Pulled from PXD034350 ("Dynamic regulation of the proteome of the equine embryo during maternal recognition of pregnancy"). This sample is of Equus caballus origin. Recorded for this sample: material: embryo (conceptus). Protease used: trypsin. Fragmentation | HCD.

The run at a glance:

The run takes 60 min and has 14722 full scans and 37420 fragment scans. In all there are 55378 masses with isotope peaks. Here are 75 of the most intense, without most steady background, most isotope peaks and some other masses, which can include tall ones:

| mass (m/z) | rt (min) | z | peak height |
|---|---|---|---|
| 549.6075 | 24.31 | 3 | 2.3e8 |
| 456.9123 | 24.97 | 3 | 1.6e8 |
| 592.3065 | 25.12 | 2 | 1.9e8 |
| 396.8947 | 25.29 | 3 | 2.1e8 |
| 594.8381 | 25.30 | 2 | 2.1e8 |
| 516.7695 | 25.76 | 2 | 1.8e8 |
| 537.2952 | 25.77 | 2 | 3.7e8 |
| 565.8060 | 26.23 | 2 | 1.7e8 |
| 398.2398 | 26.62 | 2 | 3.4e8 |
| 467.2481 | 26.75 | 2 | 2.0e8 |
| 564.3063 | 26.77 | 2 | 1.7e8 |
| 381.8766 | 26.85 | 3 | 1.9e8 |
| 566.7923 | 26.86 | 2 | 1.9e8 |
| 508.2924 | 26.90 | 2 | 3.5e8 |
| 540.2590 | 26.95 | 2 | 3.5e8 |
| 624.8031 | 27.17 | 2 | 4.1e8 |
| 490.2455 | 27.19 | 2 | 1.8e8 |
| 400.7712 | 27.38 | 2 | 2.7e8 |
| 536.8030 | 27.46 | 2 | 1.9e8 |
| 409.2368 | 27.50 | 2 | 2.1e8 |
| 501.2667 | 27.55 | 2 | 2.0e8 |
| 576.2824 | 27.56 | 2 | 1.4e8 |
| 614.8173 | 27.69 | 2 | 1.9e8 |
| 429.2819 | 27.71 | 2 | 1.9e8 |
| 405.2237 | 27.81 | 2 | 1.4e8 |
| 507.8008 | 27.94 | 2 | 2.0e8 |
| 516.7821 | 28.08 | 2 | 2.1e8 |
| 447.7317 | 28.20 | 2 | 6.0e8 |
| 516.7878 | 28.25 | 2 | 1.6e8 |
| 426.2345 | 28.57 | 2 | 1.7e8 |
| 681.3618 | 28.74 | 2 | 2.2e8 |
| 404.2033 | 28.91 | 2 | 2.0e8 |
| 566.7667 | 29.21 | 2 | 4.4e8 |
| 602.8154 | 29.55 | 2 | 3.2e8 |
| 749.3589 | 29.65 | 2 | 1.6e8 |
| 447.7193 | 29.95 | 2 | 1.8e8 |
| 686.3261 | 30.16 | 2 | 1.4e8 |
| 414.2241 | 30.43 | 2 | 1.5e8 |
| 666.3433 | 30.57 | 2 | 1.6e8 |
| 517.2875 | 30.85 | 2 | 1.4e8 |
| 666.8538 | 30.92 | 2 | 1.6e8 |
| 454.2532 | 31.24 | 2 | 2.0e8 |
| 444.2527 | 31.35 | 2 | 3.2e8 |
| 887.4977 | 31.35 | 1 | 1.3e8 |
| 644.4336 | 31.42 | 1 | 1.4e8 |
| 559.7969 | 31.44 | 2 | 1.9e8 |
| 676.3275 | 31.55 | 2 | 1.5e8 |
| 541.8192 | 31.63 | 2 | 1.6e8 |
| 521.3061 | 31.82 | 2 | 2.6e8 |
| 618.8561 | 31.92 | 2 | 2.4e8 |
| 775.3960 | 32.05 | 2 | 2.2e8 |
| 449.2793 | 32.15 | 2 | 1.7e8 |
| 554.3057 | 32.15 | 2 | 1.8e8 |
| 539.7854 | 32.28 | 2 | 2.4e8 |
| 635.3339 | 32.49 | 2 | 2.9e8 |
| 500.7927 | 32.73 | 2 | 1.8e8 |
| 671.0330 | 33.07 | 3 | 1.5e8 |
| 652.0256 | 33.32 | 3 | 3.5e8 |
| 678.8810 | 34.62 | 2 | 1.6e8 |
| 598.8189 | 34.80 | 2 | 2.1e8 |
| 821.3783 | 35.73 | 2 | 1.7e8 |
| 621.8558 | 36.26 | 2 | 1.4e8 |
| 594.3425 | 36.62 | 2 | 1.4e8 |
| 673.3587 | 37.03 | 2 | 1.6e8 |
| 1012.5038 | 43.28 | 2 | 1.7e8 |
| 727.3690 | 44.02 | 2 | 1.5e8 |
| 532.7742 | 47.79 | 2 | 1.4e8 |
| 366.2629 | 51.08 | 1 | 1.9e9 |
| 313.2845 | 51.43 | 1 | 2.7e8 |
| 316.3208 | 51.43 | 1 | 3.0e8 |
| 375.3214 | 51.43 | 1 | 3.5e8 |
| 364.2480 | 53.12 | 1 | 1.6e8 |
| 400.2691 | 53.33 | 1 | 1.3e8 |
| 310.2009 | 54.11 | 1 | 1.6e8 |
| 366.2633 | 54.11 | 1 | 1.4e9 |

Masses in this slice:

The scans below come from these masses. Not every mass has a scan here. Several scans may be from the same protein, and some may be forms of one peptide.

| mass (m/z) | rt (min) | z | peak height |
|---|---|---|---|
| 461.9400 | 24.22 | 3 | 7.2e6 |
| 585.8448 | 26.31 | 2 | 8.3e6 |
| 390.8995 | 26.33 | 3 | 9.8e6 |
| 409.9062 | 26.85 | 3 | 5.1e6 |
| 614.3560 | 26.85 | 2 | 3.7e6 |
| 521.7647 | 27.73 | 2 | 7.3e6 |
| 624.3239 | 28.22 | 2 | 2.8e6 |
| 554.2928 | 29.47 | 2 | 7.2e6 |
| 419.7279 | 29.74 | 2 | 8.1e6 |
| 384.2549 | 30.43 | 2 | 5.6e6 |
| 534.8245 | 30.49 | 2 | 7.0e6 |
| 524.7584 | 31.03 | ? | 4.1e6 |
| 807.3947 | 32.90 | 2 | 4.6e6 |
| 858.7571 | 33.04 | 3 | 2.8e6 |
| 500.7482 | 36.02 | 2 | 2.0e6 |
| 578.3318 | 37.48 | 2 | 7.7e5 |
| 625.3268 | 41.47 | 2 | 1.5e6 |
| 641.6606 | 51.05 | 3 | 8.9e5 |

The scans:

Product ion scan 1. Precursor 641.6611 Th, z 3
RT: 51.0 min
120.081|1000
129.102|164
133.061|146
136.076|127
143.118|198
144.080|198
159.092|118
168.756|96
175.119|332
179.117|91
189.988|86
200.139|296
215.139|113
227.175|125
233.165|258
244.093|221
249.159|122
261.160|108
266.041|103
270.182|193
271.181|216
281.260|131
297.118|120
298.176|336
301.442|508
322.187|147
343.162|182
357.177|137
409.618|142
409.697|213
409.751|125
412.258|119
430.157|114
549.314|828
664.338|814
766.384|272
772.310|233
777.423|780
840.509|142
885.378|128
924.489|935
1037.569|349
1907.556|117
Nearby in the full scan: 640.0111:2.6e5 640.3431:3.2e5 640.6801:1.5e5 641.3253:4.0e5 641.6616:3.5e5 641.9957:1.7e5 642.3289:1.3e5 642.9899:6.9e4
Top hit: unassigned

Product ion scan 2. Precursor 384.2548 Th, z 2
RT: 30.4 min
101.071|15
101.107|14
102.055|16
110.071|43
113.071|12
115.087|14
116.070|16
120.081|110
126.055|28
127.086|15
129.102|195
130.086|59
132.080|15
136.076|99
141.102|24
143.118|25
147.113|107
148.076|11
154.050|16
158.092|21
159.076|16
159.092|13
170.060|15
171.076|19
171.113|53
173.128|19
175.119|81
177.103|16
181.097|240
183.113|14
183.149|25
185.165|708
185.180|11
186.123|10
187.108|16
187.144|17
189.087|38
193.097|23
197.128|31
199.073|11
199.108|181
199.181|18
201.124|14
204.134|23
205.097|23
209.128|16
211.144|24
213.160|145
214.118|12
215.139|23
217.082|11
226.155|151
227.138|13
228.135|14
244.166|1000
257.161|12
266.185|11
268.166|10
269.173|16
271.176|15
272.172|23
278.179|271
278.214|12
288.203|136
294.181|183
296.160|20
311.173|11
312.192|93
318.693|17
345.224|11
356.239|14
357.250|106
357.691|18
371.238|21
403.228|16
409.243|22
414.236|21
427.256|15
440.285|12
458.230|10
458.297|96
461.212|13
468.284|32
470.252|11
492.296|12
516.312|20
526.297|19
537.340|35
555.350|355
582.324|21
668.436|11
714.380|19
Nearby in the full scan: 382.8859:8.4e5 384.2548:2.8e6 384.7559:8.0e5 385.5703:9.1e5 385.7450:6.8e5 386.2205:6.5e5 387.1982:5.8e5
Top hit: VLPTIPK
Est. probability: 0.95
Source protein: Coatomer subunit beta' (COPB2, A0A3Q2HN97)
Identified fragments:
- 147.113: y1
- 244.166: y2
- 357.250: y3
- 458.297: y4
- 555.350: y5
- 278.179: y5^2
- 668.436: y6
- 213.160: b2
- 129.102: y1-H2O
- 130.086: y1-NH3
- 226.155: y2-H2O
- 227.138: y2-NH3
- 440.285: y4-H2O
- 537.340: y5-H2O
- 269.173: y5-H2O^2
- 185.165: a2
- 171.113: internal-PT-CO
- 181.097: internal-PT-H2O
- 183.149: internal-LP-CO
- 187.144: internal-TI-CO
- 197.128: internal-TI-H2O
- 199.108: internal-PT
- 211.144: internal-LP
- 215.139: internal-TI
- 294.181: internal-LPT-H2O
- 312.192: internal-LPT
- 409.243: internal-PTIP
- 101.107: imm(K)

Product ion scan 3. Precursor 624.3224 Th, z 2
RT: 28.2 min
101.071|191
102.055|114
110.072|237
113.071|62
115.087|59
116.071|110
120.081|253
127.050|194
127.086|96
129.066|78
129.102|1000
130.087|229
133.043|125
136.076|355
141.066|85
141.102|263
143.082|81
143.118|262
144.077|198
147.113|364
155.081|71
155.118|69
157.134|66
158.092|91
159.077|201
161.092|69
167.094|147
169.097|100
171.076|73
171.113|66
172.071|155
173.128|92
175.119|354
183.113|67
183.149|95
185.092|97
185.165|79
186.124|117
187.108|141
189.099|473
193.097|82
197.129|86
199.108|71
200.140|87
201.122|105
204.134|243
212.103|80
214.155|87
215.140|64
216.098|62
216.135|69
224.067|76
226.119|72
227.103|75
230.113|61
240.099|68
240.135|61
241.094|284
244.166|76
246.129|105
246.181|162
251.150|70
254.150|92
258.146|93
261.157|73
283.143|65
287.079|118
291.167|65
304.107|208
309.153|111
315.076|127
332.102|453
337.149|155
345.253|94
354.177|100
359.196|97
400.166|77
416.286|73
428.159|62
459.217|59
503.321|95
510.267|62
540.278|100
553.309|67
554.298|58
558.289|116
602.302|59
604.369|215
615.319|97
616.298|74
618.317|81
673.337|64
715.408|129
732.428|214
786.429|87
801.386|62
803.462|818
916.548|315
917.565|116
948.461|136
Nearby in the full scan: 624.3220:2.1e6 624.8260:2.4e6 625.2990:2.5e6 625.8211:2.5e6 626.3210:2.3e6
Top hit: (cam)-NC(cam)IAQTSAVVK
Est. probability: 0.85
Other candidates: other, 0.15
Source protein: Protein MIX23 (MIX23, A0A9L0S5N7)
Identified fragments:
- 147.113: y1
- 246.181: y2
- 345.253: y3
- 416.286: y4
- 503.321: y5
- 604.369: y6
- 732.428: y7
- 803.462: y8
- 916.548: y9
- 172.071: b1
- 332.102: b2
- 129.102: y1-H2O
- 130.087: y1-NH3
- 715.408: y7-NH3
- 786.429: y8-NH3
- 315.076: b2-NH3
- 428.159: b3-NH3
- 144.077: a1
- 304.107: a2
- 615.319: prec-H2O^2
- 240.135: internal-SAV-H2O
- 258.146: internal-SAV
- 359.196: internal-TSAV
- 101.071: imm(Q)
- 133.043: imm(C(cam))

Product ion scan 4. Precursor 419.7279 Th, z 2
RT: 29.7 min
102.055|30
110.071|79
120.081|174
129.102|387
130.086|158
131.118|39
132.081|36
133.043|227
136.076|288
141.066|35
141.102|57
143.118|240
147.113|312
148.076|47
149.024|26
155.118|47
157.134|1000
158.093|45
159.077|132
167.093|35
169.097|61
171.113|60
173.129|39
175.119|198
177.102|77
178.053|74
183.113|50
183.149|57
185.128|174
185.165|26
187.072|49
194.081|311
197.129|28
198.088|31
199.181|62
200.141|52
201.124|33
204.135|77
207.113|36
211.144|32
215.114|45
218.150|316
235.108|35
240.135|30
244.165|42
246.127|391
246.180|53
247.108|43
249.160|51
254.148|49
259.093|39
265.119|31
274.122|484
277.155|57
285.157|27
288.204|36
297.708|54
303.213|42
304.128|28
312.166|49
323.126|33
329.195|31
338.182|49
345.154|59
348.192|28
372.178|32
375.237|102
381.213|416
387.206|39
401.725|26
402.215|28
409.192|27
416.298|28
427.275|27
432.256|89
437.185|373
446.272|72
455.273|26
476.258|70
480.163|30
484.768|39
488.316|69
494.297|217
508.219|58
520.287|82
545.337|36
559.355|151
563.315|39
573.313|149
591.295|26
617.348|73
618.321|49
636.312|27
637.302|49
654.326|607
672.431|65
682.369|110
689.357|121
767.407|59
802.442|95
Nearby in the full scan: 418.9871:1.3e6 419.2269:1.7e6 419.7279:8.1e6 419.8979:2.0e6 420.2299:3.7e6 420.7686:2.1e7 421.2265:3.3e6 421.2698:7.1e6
Top hit: ALC(cam)LYAK
Est. probability: 0.99
Source protein: Lysosome-associated membrane glycoprotein 2 (LAMP2, A0A3Q2GWY0)
Identified fragments:
- 147.113: y1
- 218.150: y2
- 381.213: y3
- 494.297: y4
- 654.326: y5
- 767.407: y6
- 185.128: b2
- 129.102: y1-H2O
- 130.086: y1-NH3
- 200.141: y2-H2O
- 201.124: y2-NH3
- 637.302: y5-NH3
- 157.134: a2
- 348.192: internal-LYA
- 387.206: internal-LC(cam)L
- 437.185: internal-C(cam)LY
- 508.219: internal-C(cam)LYA
- 133.043: imm(C(cam))
- 136.076: imm(Y)

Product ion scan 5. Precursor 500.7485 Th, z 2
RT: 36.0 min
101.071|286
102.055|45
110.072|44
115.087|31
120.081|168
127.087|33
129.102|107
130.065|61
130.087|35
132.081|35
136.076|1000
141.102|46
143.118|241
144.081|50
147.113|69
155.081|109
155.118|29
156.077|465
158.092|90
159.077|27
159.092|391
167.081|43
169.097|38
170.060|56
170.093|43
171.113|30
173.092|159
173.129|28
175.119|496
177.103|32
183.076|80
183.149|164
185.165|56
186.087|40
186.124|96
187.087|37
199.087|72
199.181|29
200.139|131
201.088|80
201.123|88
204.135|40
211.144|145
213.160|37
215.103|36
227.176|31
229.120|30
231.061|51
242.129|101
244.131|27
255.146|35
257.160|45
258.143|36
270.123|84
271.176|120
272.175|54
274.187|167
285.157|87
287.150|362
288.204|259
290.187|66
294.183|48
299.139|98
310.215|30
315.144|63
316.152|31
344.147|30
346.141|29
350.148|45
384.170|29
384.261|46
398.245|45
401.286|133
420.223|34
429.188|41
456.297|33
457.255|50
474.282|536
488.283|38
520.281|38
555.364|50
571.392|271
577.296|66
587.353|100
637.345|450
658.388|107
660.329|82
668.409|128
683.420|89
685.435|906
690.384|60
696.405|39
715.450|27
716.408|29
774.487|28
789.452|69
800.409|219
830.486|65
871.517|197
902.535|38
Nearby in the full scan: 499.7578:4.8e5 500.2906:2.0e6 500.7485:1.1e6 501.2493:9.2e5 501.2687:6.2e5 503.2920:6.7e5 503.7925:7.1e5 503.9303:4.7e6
Top hit: EAYYWLR
Est. probability: 0.85
Other candidates: other, 0.15
Source protein: Dolichyl-diphosphooligosaccharide--protein glycosyltransferase subunit STT3A (STT3A, A0A9L0T7F4)
Identified fragments:
- 175.119: y1
- 288.204: y2
- 474.282: y3
- 637.345: y4
- 800.409: y5
- 201.088: b2
- 158.092: y1-NH3
- 271.176: y2-NH3
- 457.255: y3-NH3
- 183.076: b2-H2O
- 346.141: b3-H2O
- 102.055: a1
- 173.092: a2
- 136.076: imm(Y)
- 159.092: imm(W)

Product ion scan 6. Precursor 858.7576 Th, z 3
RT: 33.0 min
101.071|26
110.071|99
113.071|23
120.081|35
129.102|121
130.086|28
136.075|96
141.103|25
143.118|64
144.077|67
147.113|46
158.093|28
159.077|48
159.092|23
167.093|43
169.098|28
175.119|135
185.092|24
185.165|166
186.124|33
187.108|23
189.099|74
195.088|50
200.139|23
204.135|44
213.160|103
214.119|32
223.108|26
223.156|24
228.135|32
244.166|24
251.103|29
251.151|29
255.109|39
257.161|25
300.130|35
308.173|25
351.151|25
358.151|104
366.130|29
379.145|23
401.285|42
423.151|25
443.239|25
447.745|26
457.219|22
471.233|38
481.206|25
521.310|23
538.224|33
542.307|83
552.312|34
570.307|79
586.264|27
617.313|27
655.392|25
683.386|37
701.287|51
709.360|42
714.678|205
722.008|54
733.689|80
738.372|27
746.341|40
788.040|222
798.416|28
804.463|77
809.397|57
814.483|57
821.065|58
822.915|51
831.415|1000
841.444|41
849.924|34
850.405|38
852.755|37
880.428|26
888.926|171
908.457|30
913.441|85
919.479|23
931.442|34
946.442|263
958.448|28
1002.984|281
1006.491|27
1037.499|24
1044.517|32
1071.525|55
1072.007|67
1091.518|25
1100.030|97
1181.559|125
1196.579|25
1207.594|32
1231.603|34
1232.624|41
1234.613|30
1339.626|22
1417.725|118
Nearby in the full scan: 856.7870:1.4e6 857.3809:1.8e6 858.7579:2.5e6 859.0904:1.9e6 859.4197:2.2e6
Top hit: IVYGHLDDPANQEVERGETYLR
Est. probability: 0.99
Source protein: Aconitate hydratase, mitochondrial (ACO2, A0A9L0RDF4)
Identified fragments:
- 175.119: y1
- 552.312: y4
- 738.372: y6
- 447.745: y7^2
- 831.415: y14^2
- 888.926: y15^2
- 946.442: y16^2
- 1002.984: y17^2
- 1071.525: y18^2
- 1100.030: y19^2
- 733.689: y19^3
- 1181.559: y20^2
- 788.040: y20^3
- 821.065: y21^3
- 213.160: b2
- 570.307: b5
- 683.386: b6
- 798.416: b7
- 913.441: b8
- 457.219: b8^2
- 158.093: y1-NH3
- 1006.491: y8-NH3
- 1234.613: y10-NH3
- 617.313: y10-H2O^2
- 822.915: y14-NH3^2
- 880.428: y15-NH3^2
- 1091.518: y19-NH3^2
- 185.165: a2
- 542.307: a5
- 655.392: a6
- 852.755: prec-H2O^3
- 141.103: internal-PA-CO
- 167.093: internal-GH-CO
- 169.098: internal-PA
- 195.088: internal-GH
- 223.156: internal-HL-CO
- 251.151: internal-HL
- 308.173: internal-GHL
- 358.151: internal-YGH
- 471.233: internal-YGHL
- 481.206: internal-HLDD
- 101.071: imm(Q)
- 110.071: imm(H)
- 136.075: imm(Y)

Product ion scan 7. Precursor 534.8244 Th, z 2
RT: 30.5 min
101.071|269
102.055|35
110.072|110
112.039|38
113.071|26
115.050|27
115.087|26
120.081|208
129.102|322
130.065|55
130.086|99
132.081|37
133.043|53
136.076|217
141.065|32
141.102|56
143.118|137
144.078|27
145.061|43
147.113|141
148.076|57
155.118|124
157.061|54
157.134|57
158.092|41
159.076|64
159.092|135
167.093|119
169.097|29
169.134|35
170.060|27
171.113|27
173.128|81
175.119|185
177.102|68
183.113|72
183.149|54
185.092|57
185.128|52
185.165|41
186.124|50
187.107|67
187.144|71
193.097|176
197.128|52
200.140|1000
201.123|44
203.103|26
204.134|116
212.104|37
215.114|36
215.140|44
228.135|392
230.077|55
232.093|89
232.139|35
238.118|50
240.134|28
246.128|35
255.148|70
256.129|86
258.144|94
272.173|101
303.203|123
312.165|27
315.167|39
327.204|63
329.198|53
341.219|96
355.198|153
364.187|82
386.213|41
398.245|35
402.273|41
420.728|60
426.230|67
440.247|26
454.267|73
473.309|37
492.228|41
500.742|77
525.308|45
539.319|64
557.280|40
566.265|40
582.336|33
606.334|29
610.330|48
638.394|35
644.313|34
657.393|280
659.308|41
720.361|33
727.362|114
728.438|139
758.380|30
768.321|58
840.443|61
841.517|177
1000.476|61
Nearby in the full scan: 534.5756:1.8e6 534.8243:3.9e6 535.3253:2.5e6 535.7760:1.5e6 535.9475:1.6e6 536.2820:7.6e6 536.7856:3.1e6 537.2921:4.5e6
Top hit: (cam)-AVIAPSAVVGK
Est. probability: 0.65
Other candidates: other, 0.35
Source protein: NADH dehydrogenase [ubiquinone] 1 beta subcomplex subunit 11, mitochondrial (NDUFB11, A0A9L0RT56), if the peptide is right
Identified fragments:
- 147.113: y1
- 204.134: y2
- 303.203: y3
- 402.273: y4
- 473.309: y5
- 657.393: y7
- 329.198: y7^2
- 728.438: y8
- 841.517: y9
- 228.135: b2
- 341.219: b3
- 129.102: y1-H2O
- 130.086: y1-NH3
- 186.124: y2-H2O
- 187.107: y2-NH3
- 101.071: a1
- 200.140: a2
- 238.118: internal-APS-H2O
- 240.134: internal-SAV-H2O
- 256.129: internal-APS
- 258.144: internal-SAV
- 327.204: internal-AVVG
- 355.198: internal-PSAV
- 454.267: internal-PSAVV

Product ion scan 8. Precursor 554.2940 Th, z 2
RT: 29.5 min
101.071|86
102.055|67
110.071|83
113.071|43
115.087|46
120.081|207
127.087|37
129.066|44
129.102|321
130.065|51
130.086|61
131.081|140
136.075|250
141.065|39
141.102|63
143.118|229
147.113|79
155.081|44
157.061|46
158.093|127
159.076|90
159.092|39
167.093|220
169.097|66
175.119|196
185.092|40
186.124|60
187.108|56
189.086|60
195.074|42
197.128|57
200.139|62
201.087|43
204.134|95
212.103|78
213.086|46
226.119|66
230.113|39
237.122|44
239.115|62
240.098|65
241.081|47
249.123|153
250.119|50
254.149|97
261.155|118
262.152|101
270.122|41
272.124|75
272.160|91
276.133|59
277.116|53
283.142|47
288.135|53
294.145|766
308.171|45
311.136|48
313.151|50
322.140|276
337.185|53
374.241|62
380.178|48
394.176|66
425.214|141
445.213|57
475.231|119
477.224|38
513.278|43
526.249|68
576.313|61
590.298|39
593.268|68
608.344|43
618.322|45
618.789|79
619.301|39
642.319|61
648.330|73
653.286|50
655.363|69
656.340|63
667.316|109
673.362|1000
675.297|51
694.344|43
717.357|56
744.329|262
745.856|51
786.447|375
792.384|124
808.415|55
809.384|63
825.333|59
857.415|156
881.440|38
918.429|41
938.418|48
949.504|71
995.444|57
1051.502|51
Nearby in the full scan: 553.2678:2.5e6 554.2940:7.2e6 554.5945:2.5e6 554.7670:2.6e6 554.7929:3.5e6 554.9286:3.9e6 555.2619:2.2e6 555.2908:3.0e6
Top hit: (cam)-TYLPSQVSR
Est. probability: 0.80
Other candidates: other, 0.20
Source protein: Coatomer subunit beta' (COPB2, A0A3Q2HN97), if the peptide is right
Identified fragments:
- 175.119: y1
- 262.152: y2
- 576.313: y5
- 673.362: y6
- 337.185: y6^2
- 786.447: y7
- 949.504: y8
- 159.076: b1
- 322.140: b2
- 158.093: y1-NH3
- 656.340: y6-NH3
- 131.081: a1
- 294.145: a2
- 313.151: internal-PSQ
- 101.071: imm(Q)
- 136.075: imm(Y)

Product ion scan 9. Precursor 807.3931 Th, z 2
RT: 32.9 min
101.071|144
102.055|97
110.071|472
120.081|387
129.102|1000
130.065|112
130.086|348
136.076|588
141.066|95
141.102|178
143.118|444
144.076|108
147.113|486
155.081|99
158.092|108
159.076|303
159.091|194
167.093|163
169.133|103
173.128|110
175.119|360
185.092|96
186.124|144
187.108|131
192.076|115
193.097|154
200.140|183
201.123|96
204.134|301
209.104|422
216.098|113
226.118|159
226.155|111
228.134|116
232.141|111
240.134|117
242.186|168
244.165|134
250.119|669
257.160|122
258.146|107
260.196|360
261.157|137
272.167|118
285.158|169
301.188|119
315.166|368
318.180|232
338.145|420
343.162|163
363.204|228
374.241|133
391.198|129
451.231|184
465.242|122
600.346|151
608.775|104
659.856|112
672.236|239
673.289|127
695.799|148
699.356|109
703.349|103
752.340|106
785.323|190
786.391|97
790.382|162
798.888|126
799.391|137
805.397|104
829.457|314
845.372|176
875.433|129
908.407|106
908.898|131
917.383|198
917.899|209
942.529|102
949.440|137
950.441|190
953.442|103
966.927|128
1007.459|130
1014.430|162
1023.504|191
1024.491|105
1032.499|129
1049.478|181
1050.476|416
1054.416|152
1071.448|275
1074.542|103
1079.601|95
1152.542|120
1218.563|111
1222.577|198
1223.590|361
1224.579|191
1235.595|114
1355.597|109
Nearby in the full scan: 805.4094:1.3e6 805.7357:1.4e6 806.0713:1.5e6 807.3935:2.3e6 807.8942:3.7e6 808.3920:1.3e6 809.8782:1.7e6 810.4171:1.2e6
Top hit: C(cam)TTD(cam)HISAAGPWLK
Est. probability: 0.40
Other candidates: (cam)-C(cam)TTDHISAAGPWLK, 0.25; other, 0.35
Source protein: Aconitate hydratase, mitochondrial (ACO2, A0A9L0RDF4), if the peptide is right
Identified fragments under the best match:
- 147.113: y1
- 260.196: y2
- 600.346: y5
- 829.457: y8
- 942.529: y9
- 1079.601: y10
- 672.236: b5
- 785.323: b6
- 1014.430: b9
- 1071.448: b10
- 129.102: y1-H2O
- 130.086: y1-NH3
- 242.186: y2-H2O
- 363.204: y7-NH3^2
- 110.071: imm(H)
- 159.091: imm(W)

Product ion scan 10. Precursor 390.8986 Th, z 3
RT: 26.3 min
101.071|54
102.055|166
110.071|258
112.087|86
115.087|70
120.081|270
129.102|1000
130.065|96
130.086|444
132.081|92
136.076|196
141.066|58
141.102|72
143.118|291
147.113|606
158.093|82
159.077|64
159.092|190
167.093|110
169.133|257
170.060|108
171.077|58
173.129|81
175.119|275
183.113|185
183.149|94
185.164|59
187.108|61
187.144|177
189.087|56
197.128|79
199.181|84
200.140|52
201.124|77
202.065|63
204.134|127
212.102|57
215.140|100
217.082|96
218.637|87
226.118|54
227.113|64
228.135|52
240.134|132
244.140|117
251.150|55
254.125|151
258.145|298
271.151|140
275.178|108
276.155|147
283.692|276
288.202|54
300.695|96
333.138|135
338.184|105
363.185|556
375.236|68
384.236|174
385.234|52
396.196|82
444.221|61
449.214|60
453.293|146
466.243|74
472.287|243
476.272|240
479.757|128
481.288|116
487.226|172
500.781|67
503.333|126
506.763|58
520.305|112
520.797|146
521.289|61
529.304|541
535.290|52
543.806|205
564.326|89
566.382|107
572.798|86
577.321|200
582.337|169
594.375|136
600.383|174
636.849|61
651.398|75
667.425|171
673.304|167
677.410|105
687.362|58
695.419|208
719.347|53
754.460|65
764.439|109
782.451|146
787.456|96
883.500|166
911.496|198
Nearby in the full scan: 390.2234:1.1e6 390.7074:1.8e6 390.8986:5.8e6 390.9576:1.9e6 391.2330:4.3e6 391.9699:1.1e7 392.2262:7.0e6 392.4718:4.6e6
Top hit: LNRPLTLSEK
Est. probability: 0.99
Source protein: Aconitate hydratase, mitochondrial (ACO2, A0A9L0RDF4)
Identified fragments:
- 147.113: y1
- 276.155: y2
- 363.185: y3
- 476.272: y4
- 577.321: y5
- 787.456: y7
- 472.287: y8^2
- 529.304: y9^2
- 228.135: b2
- 384.236: b3
- 481.288: b4
- 594.375: b5
- 695.419: b6
- 129.102: y1-H2O
- 130.086: y1-NH3
- 258.145: y2-H2O
- 677.410: b6-H2O
- 200.140: a2
- 453.293: a4
- 566.382: a5
- 667.425: a6
- 102.055: imm(E)
- 112.087: imm(R-NH3)

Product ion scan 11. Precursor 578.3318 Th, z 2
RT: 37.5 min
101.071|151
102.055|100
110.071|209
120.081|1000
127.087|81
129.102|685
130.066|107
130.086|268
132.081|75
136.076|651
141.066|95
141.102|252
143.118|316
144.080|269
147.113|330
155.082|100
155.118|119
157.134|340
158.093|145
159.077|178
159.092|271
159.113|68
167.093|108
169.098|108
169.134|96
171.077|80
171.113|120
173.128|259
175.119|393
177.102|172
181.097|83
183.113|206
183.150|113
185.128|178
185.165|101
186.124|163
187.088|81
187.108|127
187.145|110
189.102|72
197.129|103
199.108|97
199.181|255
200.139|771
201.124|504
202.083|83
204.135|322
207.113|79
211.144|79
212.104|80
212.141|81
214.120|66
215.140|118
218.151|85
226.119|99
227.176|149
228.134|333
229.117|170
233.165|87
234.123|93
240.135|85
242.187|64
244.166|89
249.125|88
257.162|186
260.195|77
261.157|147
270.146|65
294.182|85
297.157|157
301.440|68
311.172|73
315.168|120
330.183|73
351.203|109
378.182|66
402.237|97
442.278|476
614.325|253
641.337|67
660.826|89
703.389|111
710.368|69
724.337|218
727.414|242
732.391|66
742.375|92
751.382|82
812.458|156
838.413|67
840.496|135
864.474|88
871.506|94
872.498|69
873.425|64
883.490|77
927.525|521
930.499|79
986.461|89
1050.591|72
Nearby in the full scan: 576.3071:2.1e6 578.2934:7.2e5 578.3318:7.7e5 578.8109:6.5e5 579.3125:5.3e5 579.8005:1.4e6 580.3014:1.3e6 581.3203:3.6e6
Top hit: NISLLGDGPLR at M+1
Est. probability: 0.99
Source protein: Proline-, glutamic acid- and leucine-rich protein 1 (PELP1, A0A5F5PZG7)
Identified fragments:
- 175.119: y1
- 442.278: y4
- 614.325: y6
- 727.414: y7
- 840.496: y8
- 927.525: y9
- 228.134: b2
- 315.168: b3
- 158.093: y1-NH3
- 297.157: b3-H2O
- 200.139: a2

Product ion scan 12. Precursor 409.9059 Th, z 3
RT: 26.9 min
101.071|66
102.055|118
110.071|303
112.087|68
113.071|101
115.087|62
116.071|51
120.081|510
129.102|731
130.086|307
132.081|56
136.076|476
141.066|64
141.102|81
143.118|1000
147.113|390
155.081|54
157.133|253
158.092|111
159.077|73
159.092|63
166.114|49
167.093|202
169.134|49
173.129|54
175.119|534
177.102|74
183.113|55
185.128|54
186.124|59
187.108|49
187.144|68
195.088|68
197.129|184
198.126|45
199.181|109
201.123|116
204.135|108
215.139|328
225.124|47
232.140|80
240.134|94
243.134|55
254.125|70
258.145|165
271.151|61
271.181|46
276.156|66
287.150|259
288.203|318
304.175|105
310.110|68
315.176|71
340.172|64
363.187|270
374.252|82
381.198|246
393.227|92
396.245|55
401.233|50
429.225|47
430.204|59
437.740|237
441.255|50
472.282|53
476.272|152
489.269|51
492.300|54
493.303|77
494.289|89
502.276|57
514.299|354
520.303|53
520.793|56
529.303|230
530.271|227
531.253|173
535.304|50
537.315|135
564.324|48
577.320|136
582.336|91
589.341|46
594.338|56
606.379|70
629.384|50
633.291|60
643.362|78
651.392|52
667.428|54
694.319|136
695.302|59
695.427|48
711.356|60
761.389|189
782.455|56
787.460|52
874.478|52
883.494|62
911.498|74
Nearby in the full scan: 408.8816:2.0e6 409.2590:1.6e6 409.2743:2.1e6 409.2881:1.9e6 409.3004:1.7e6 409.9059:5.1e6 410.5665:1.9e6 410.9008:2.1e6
Relative to scan 10, this peptide measures about 57.02 Da heavier. Shared peaks include that scan's y1, y2, y3, y4, y5, y7, y8^2 and y9^2. Shifted by that mass: scan 10's b3 to 441.255, b5 to 651.392.
Top hit: (cam)-LNRPLTLSEK
Est. probability: 0.90
Source protein: Aconitate hydratase, mitochondrial (ACO2, A0A9L0RDF4)
Identified fragments:
- 147.113: y1
- 276.156: y2
- 363.187: y3
- 476.272: y4
- 577.320: y5
- 787.460: y7
- 472.282: y8^2
- 529.303: y9^2
- 441.255: b3
- 651.392: b5
- 129.102: y1-H2O
- 130.086: y1-NH3
- 258.145: y2-H2O
- 520.793: y9-NH3^2
- 520.303: b4-H2O
- 143.118: a1
- 102.055: imm(E)
- 112.087: imm(R-NH3)

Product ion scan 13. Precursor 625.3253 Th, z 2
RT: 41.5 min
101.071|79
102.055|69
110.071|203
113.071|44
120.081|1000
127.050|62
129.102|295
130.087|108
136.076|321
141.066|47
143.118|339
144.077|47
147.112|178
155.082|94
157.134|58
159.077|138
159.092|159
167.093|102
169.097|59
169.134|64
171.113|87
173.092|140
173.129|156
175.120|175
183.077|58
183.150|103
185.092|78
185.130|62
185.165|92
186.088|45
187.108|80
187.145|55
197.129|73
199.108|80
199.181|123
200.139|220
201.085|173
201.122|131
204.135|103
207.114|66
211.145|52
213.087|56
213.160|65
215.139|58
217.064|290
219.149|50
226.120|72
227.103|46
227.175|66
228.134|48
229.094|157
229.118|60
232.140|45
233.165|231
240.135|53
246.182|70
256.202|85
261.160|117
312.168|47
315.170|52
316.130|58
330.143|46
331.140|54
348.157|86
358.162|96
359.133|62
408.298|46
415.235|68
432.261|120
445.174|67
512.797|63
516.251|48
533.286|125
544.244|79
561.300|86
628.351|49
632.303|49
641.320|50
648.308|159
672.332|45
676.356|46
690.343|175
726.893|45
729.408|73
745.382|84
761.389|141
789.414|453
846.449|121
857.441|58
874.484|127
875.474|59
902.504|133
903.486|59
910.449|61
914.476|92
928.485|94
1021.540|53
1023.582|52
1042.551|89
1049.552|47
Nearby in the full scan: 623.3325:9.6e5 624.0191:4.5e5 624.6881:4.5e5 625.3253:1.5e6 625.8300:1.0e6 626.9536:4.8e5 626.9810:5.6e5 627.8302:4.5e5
Top hit: EAFIVEEWVK
Est. probability: 0.99
Source protein: Coatomer subunit beta' (COPB2, A0A3Q2HN97)
Identified fragments:
- 147.112: y1
- 246.182: y2
- 432.261: y3
- 561.300: y4
- 690.343: y5
- 789.414: y6
- 902.504: y7
- 1049.552: y8
- 201.085: b2
- 348.157: b3
- 129.102: y1-H2O
- 130.087: y1-NH3
- 415.235: y3-NH3
- 672.332: y5-H2O
- 183.077: b2-H2O
- 330.143: b3-H2O
- 102.055: a1
- 173.092: a2
- 358.162: internal-VEE
- 445.174: internal-EEW
- 120.081: imm(F)
- 159.092: imm(W)

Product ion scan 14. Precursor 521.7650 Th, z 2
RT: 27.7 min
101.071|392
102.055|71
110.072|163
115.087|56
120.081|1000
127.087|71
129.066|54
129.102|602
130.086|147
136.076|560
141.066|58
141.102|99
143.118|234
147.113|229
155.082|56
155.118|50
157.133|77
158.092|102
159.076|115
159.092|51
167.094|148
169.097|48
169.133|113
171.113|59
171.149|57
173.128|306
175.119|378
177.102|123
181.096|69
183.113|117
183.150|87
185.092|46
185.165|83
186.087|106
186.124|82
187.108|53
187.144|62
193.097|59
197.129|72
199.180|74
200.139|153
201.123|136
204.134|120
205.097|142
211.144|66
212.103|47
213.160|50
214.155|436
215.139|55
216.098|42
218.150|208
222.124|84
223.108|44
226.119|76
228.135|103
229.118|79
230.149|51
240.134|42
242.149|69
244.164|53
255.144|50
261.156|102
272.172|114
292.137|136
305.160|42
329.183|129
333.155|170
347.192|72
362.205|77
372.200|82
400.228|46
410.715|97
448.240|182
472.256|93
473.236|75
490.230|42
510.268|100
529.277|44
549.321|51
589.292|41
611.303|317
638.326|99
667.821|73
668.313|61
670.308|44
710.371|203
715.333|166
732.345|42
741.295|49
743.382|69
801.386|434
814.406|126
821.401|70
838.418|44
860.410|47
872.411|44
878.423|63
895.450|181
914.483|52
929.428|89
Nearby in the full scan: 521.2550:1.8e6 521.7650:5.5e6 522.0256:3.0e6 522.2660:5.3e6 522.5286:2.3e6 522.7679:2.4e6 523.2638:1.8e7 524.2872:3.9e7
Top hit: FGQVYTEAK
Est. probability: 0.99
Source protein: Dolichyl-diphosphooligosaccharide--protein glycosyltransferase subunit STT3A (STT3A, A0A9L0T7F4)
Identified fragments:
- 147.113: y1
- 218.150: y2
- 347.192: y3
- 448.240: y4
- 611.303: y5
- 710.371: y6
- 895.450: y8
- 205.097: b2
- 333.155: b3
- 129.102: y1-H2O
- 130.086: y1-NH3
- 200.139: y2-H2O
- 201.123: y2-NH3
- 329.183: y3-H2O
- 821.401: y7-NH3
- 410.715: y7-H2O^2
- 878.423: y8-NH3
- 177.102: a2
- 305.160: a3
- 101.071: imm(Q)
- 102.055: imm(E)
- 120.081: imm(F)
- 136.076: imm(Y)

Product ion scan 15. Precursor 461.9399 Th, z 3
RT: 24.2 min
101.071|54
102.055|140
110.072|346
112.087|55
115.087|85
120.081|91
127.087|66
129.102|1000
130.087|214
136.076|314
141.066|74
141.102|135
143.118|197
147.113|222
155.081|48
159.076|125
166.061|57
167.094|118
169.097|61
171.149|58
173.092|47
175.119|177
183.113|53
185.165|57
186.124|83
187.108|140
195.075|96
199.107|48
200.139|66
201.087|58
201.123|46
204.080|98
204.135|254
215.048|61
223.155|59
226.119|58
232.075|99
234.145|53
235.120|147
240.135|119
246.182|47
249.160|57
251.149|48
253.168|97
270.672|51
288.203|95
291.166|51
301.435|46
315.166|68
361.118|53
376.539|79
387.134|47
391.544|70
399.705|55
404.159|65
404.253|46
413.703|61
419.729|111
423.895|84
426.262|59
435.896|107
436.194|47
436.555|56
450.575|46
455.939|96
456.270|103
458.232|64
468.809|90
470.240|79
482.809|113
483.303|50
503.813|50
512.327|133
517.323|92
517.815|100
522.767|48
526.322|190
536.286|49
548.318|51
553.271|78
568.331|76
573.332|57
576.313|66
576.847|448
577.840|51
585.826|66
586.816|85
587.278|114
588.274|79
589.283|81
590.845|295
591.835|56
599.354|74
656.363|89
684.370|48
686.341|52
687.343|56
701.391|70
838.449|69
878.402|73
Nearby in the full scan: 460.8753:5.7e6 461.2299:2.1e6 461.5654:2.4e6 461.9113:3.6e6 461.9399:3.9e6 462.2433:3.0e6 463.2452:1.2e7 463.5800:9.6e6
Top hit: RLNRPLTLSE(cam)K
Est. probability: 0.70
Other candidates: RLNRPLTLSEK(cam), 0.05; other, 0.25
Source protein: Aconitate hydratase, mitochondrial (ACO2, A0A9L0RDF4), if the peptide is right
Identified fragments under the best match:
- 147.113: y1
- 167.094: y2^2
- 270.672: b4^2
- 426.262: b7^2
- 482.809: b8^2
- 526.322: b9^2
- 129.102: y1-H2O
- 130.087: y1-NH3
- 315.166: y2-H2O
- 253.168: b2-NH3
- 127.087: b2-NH3^2
- 517.323: b9-H2O^2
- 517.815: b9-NH3^2
- 455.939: prec-H2O^3
- 456.270: prec-NH3^3
- 112.087: imm(R-NH3)

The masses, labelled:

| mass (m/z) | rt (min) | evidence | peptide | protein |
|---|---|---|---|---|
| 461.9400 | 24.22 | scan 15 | RLNRPLTLSE(cam)K (uncertain) | ACO2, if the peptide is right |
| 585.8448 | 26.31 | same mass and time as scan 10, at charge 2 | LNRPLTLSEK | ACO2 |
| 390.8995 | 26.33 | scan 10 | LNRPLTLSEK | ACO2 |
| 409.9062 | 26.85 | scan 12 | (cam)-LNRPLTLSEK | ACO2 |
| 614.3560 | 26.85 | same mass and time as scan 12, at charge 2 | (cam)-LNRPLTLSEK | ACO2 |
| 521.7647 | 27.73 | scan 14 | FGQVYTEAK | STT3A |
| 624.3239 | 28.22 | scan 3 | (cam)-NC(cam)IAQTSAVVK | MIX23 |
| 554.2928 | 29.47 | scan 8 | (cam)-TYLPSQVSR (uncertain) | COPB2, if the peptide is right |
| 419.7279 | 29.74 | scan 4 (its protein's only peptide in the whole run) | ALC(cam)LYAK | LAMP2 (rests on one peptide) |
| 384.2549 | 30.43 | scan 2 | VLPTIPK | COPB2 |
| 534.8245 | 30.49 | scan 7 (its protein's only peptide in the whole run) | (cam)-AVIAPSAVVGK (uncertain) | NDUFB11, if the peptide is right (rests on one peptide) |
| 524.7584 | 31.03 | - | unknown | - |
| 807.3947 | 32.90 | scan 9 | C(cam)TTD(cam)HISAAGPWLK (only a guess) | ACO2, if the peptide is right |
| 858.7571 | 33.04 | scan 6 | IVYGHLDDPANQEVERGETYLR | ACO2 |
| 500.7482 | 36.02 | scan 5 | EAYYWLR | STT3A |
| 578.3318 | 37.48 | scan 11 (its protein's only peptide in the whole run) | NISLLGDGPLR at M+1 | PELP1 (rests on one peptide) |
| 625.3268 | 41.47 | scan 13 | EAFIVEEWVK | COPB2 |
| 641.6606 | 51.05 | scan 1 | unknown | - |

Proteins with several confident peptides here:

- Scans 2 and 13: 2 peptides of Coatomer subunit beta' (COPB2, A0A3Q2HN97). These scans cover residues 641-647 and 835-844 of its 937 residues. Scan 8 may belong here too.
- Scans 5 and 14: 2 peptides of Dolichyl-diphosphooligosaccharide--protein glycosyltransferase subunit STT3A (STT3A, A0A9L0T7F4). These scans cover residues 507-513 and 647-655 of its 712 residues.
- Scans 6, 10 and 12: 2 peptides of Aconitate hydratase, mitochondrial (ACO2, A0A9L0RDF4). These scans cover residues 90-121 of its 812 residues. Scans 9 and 15 may belong here too.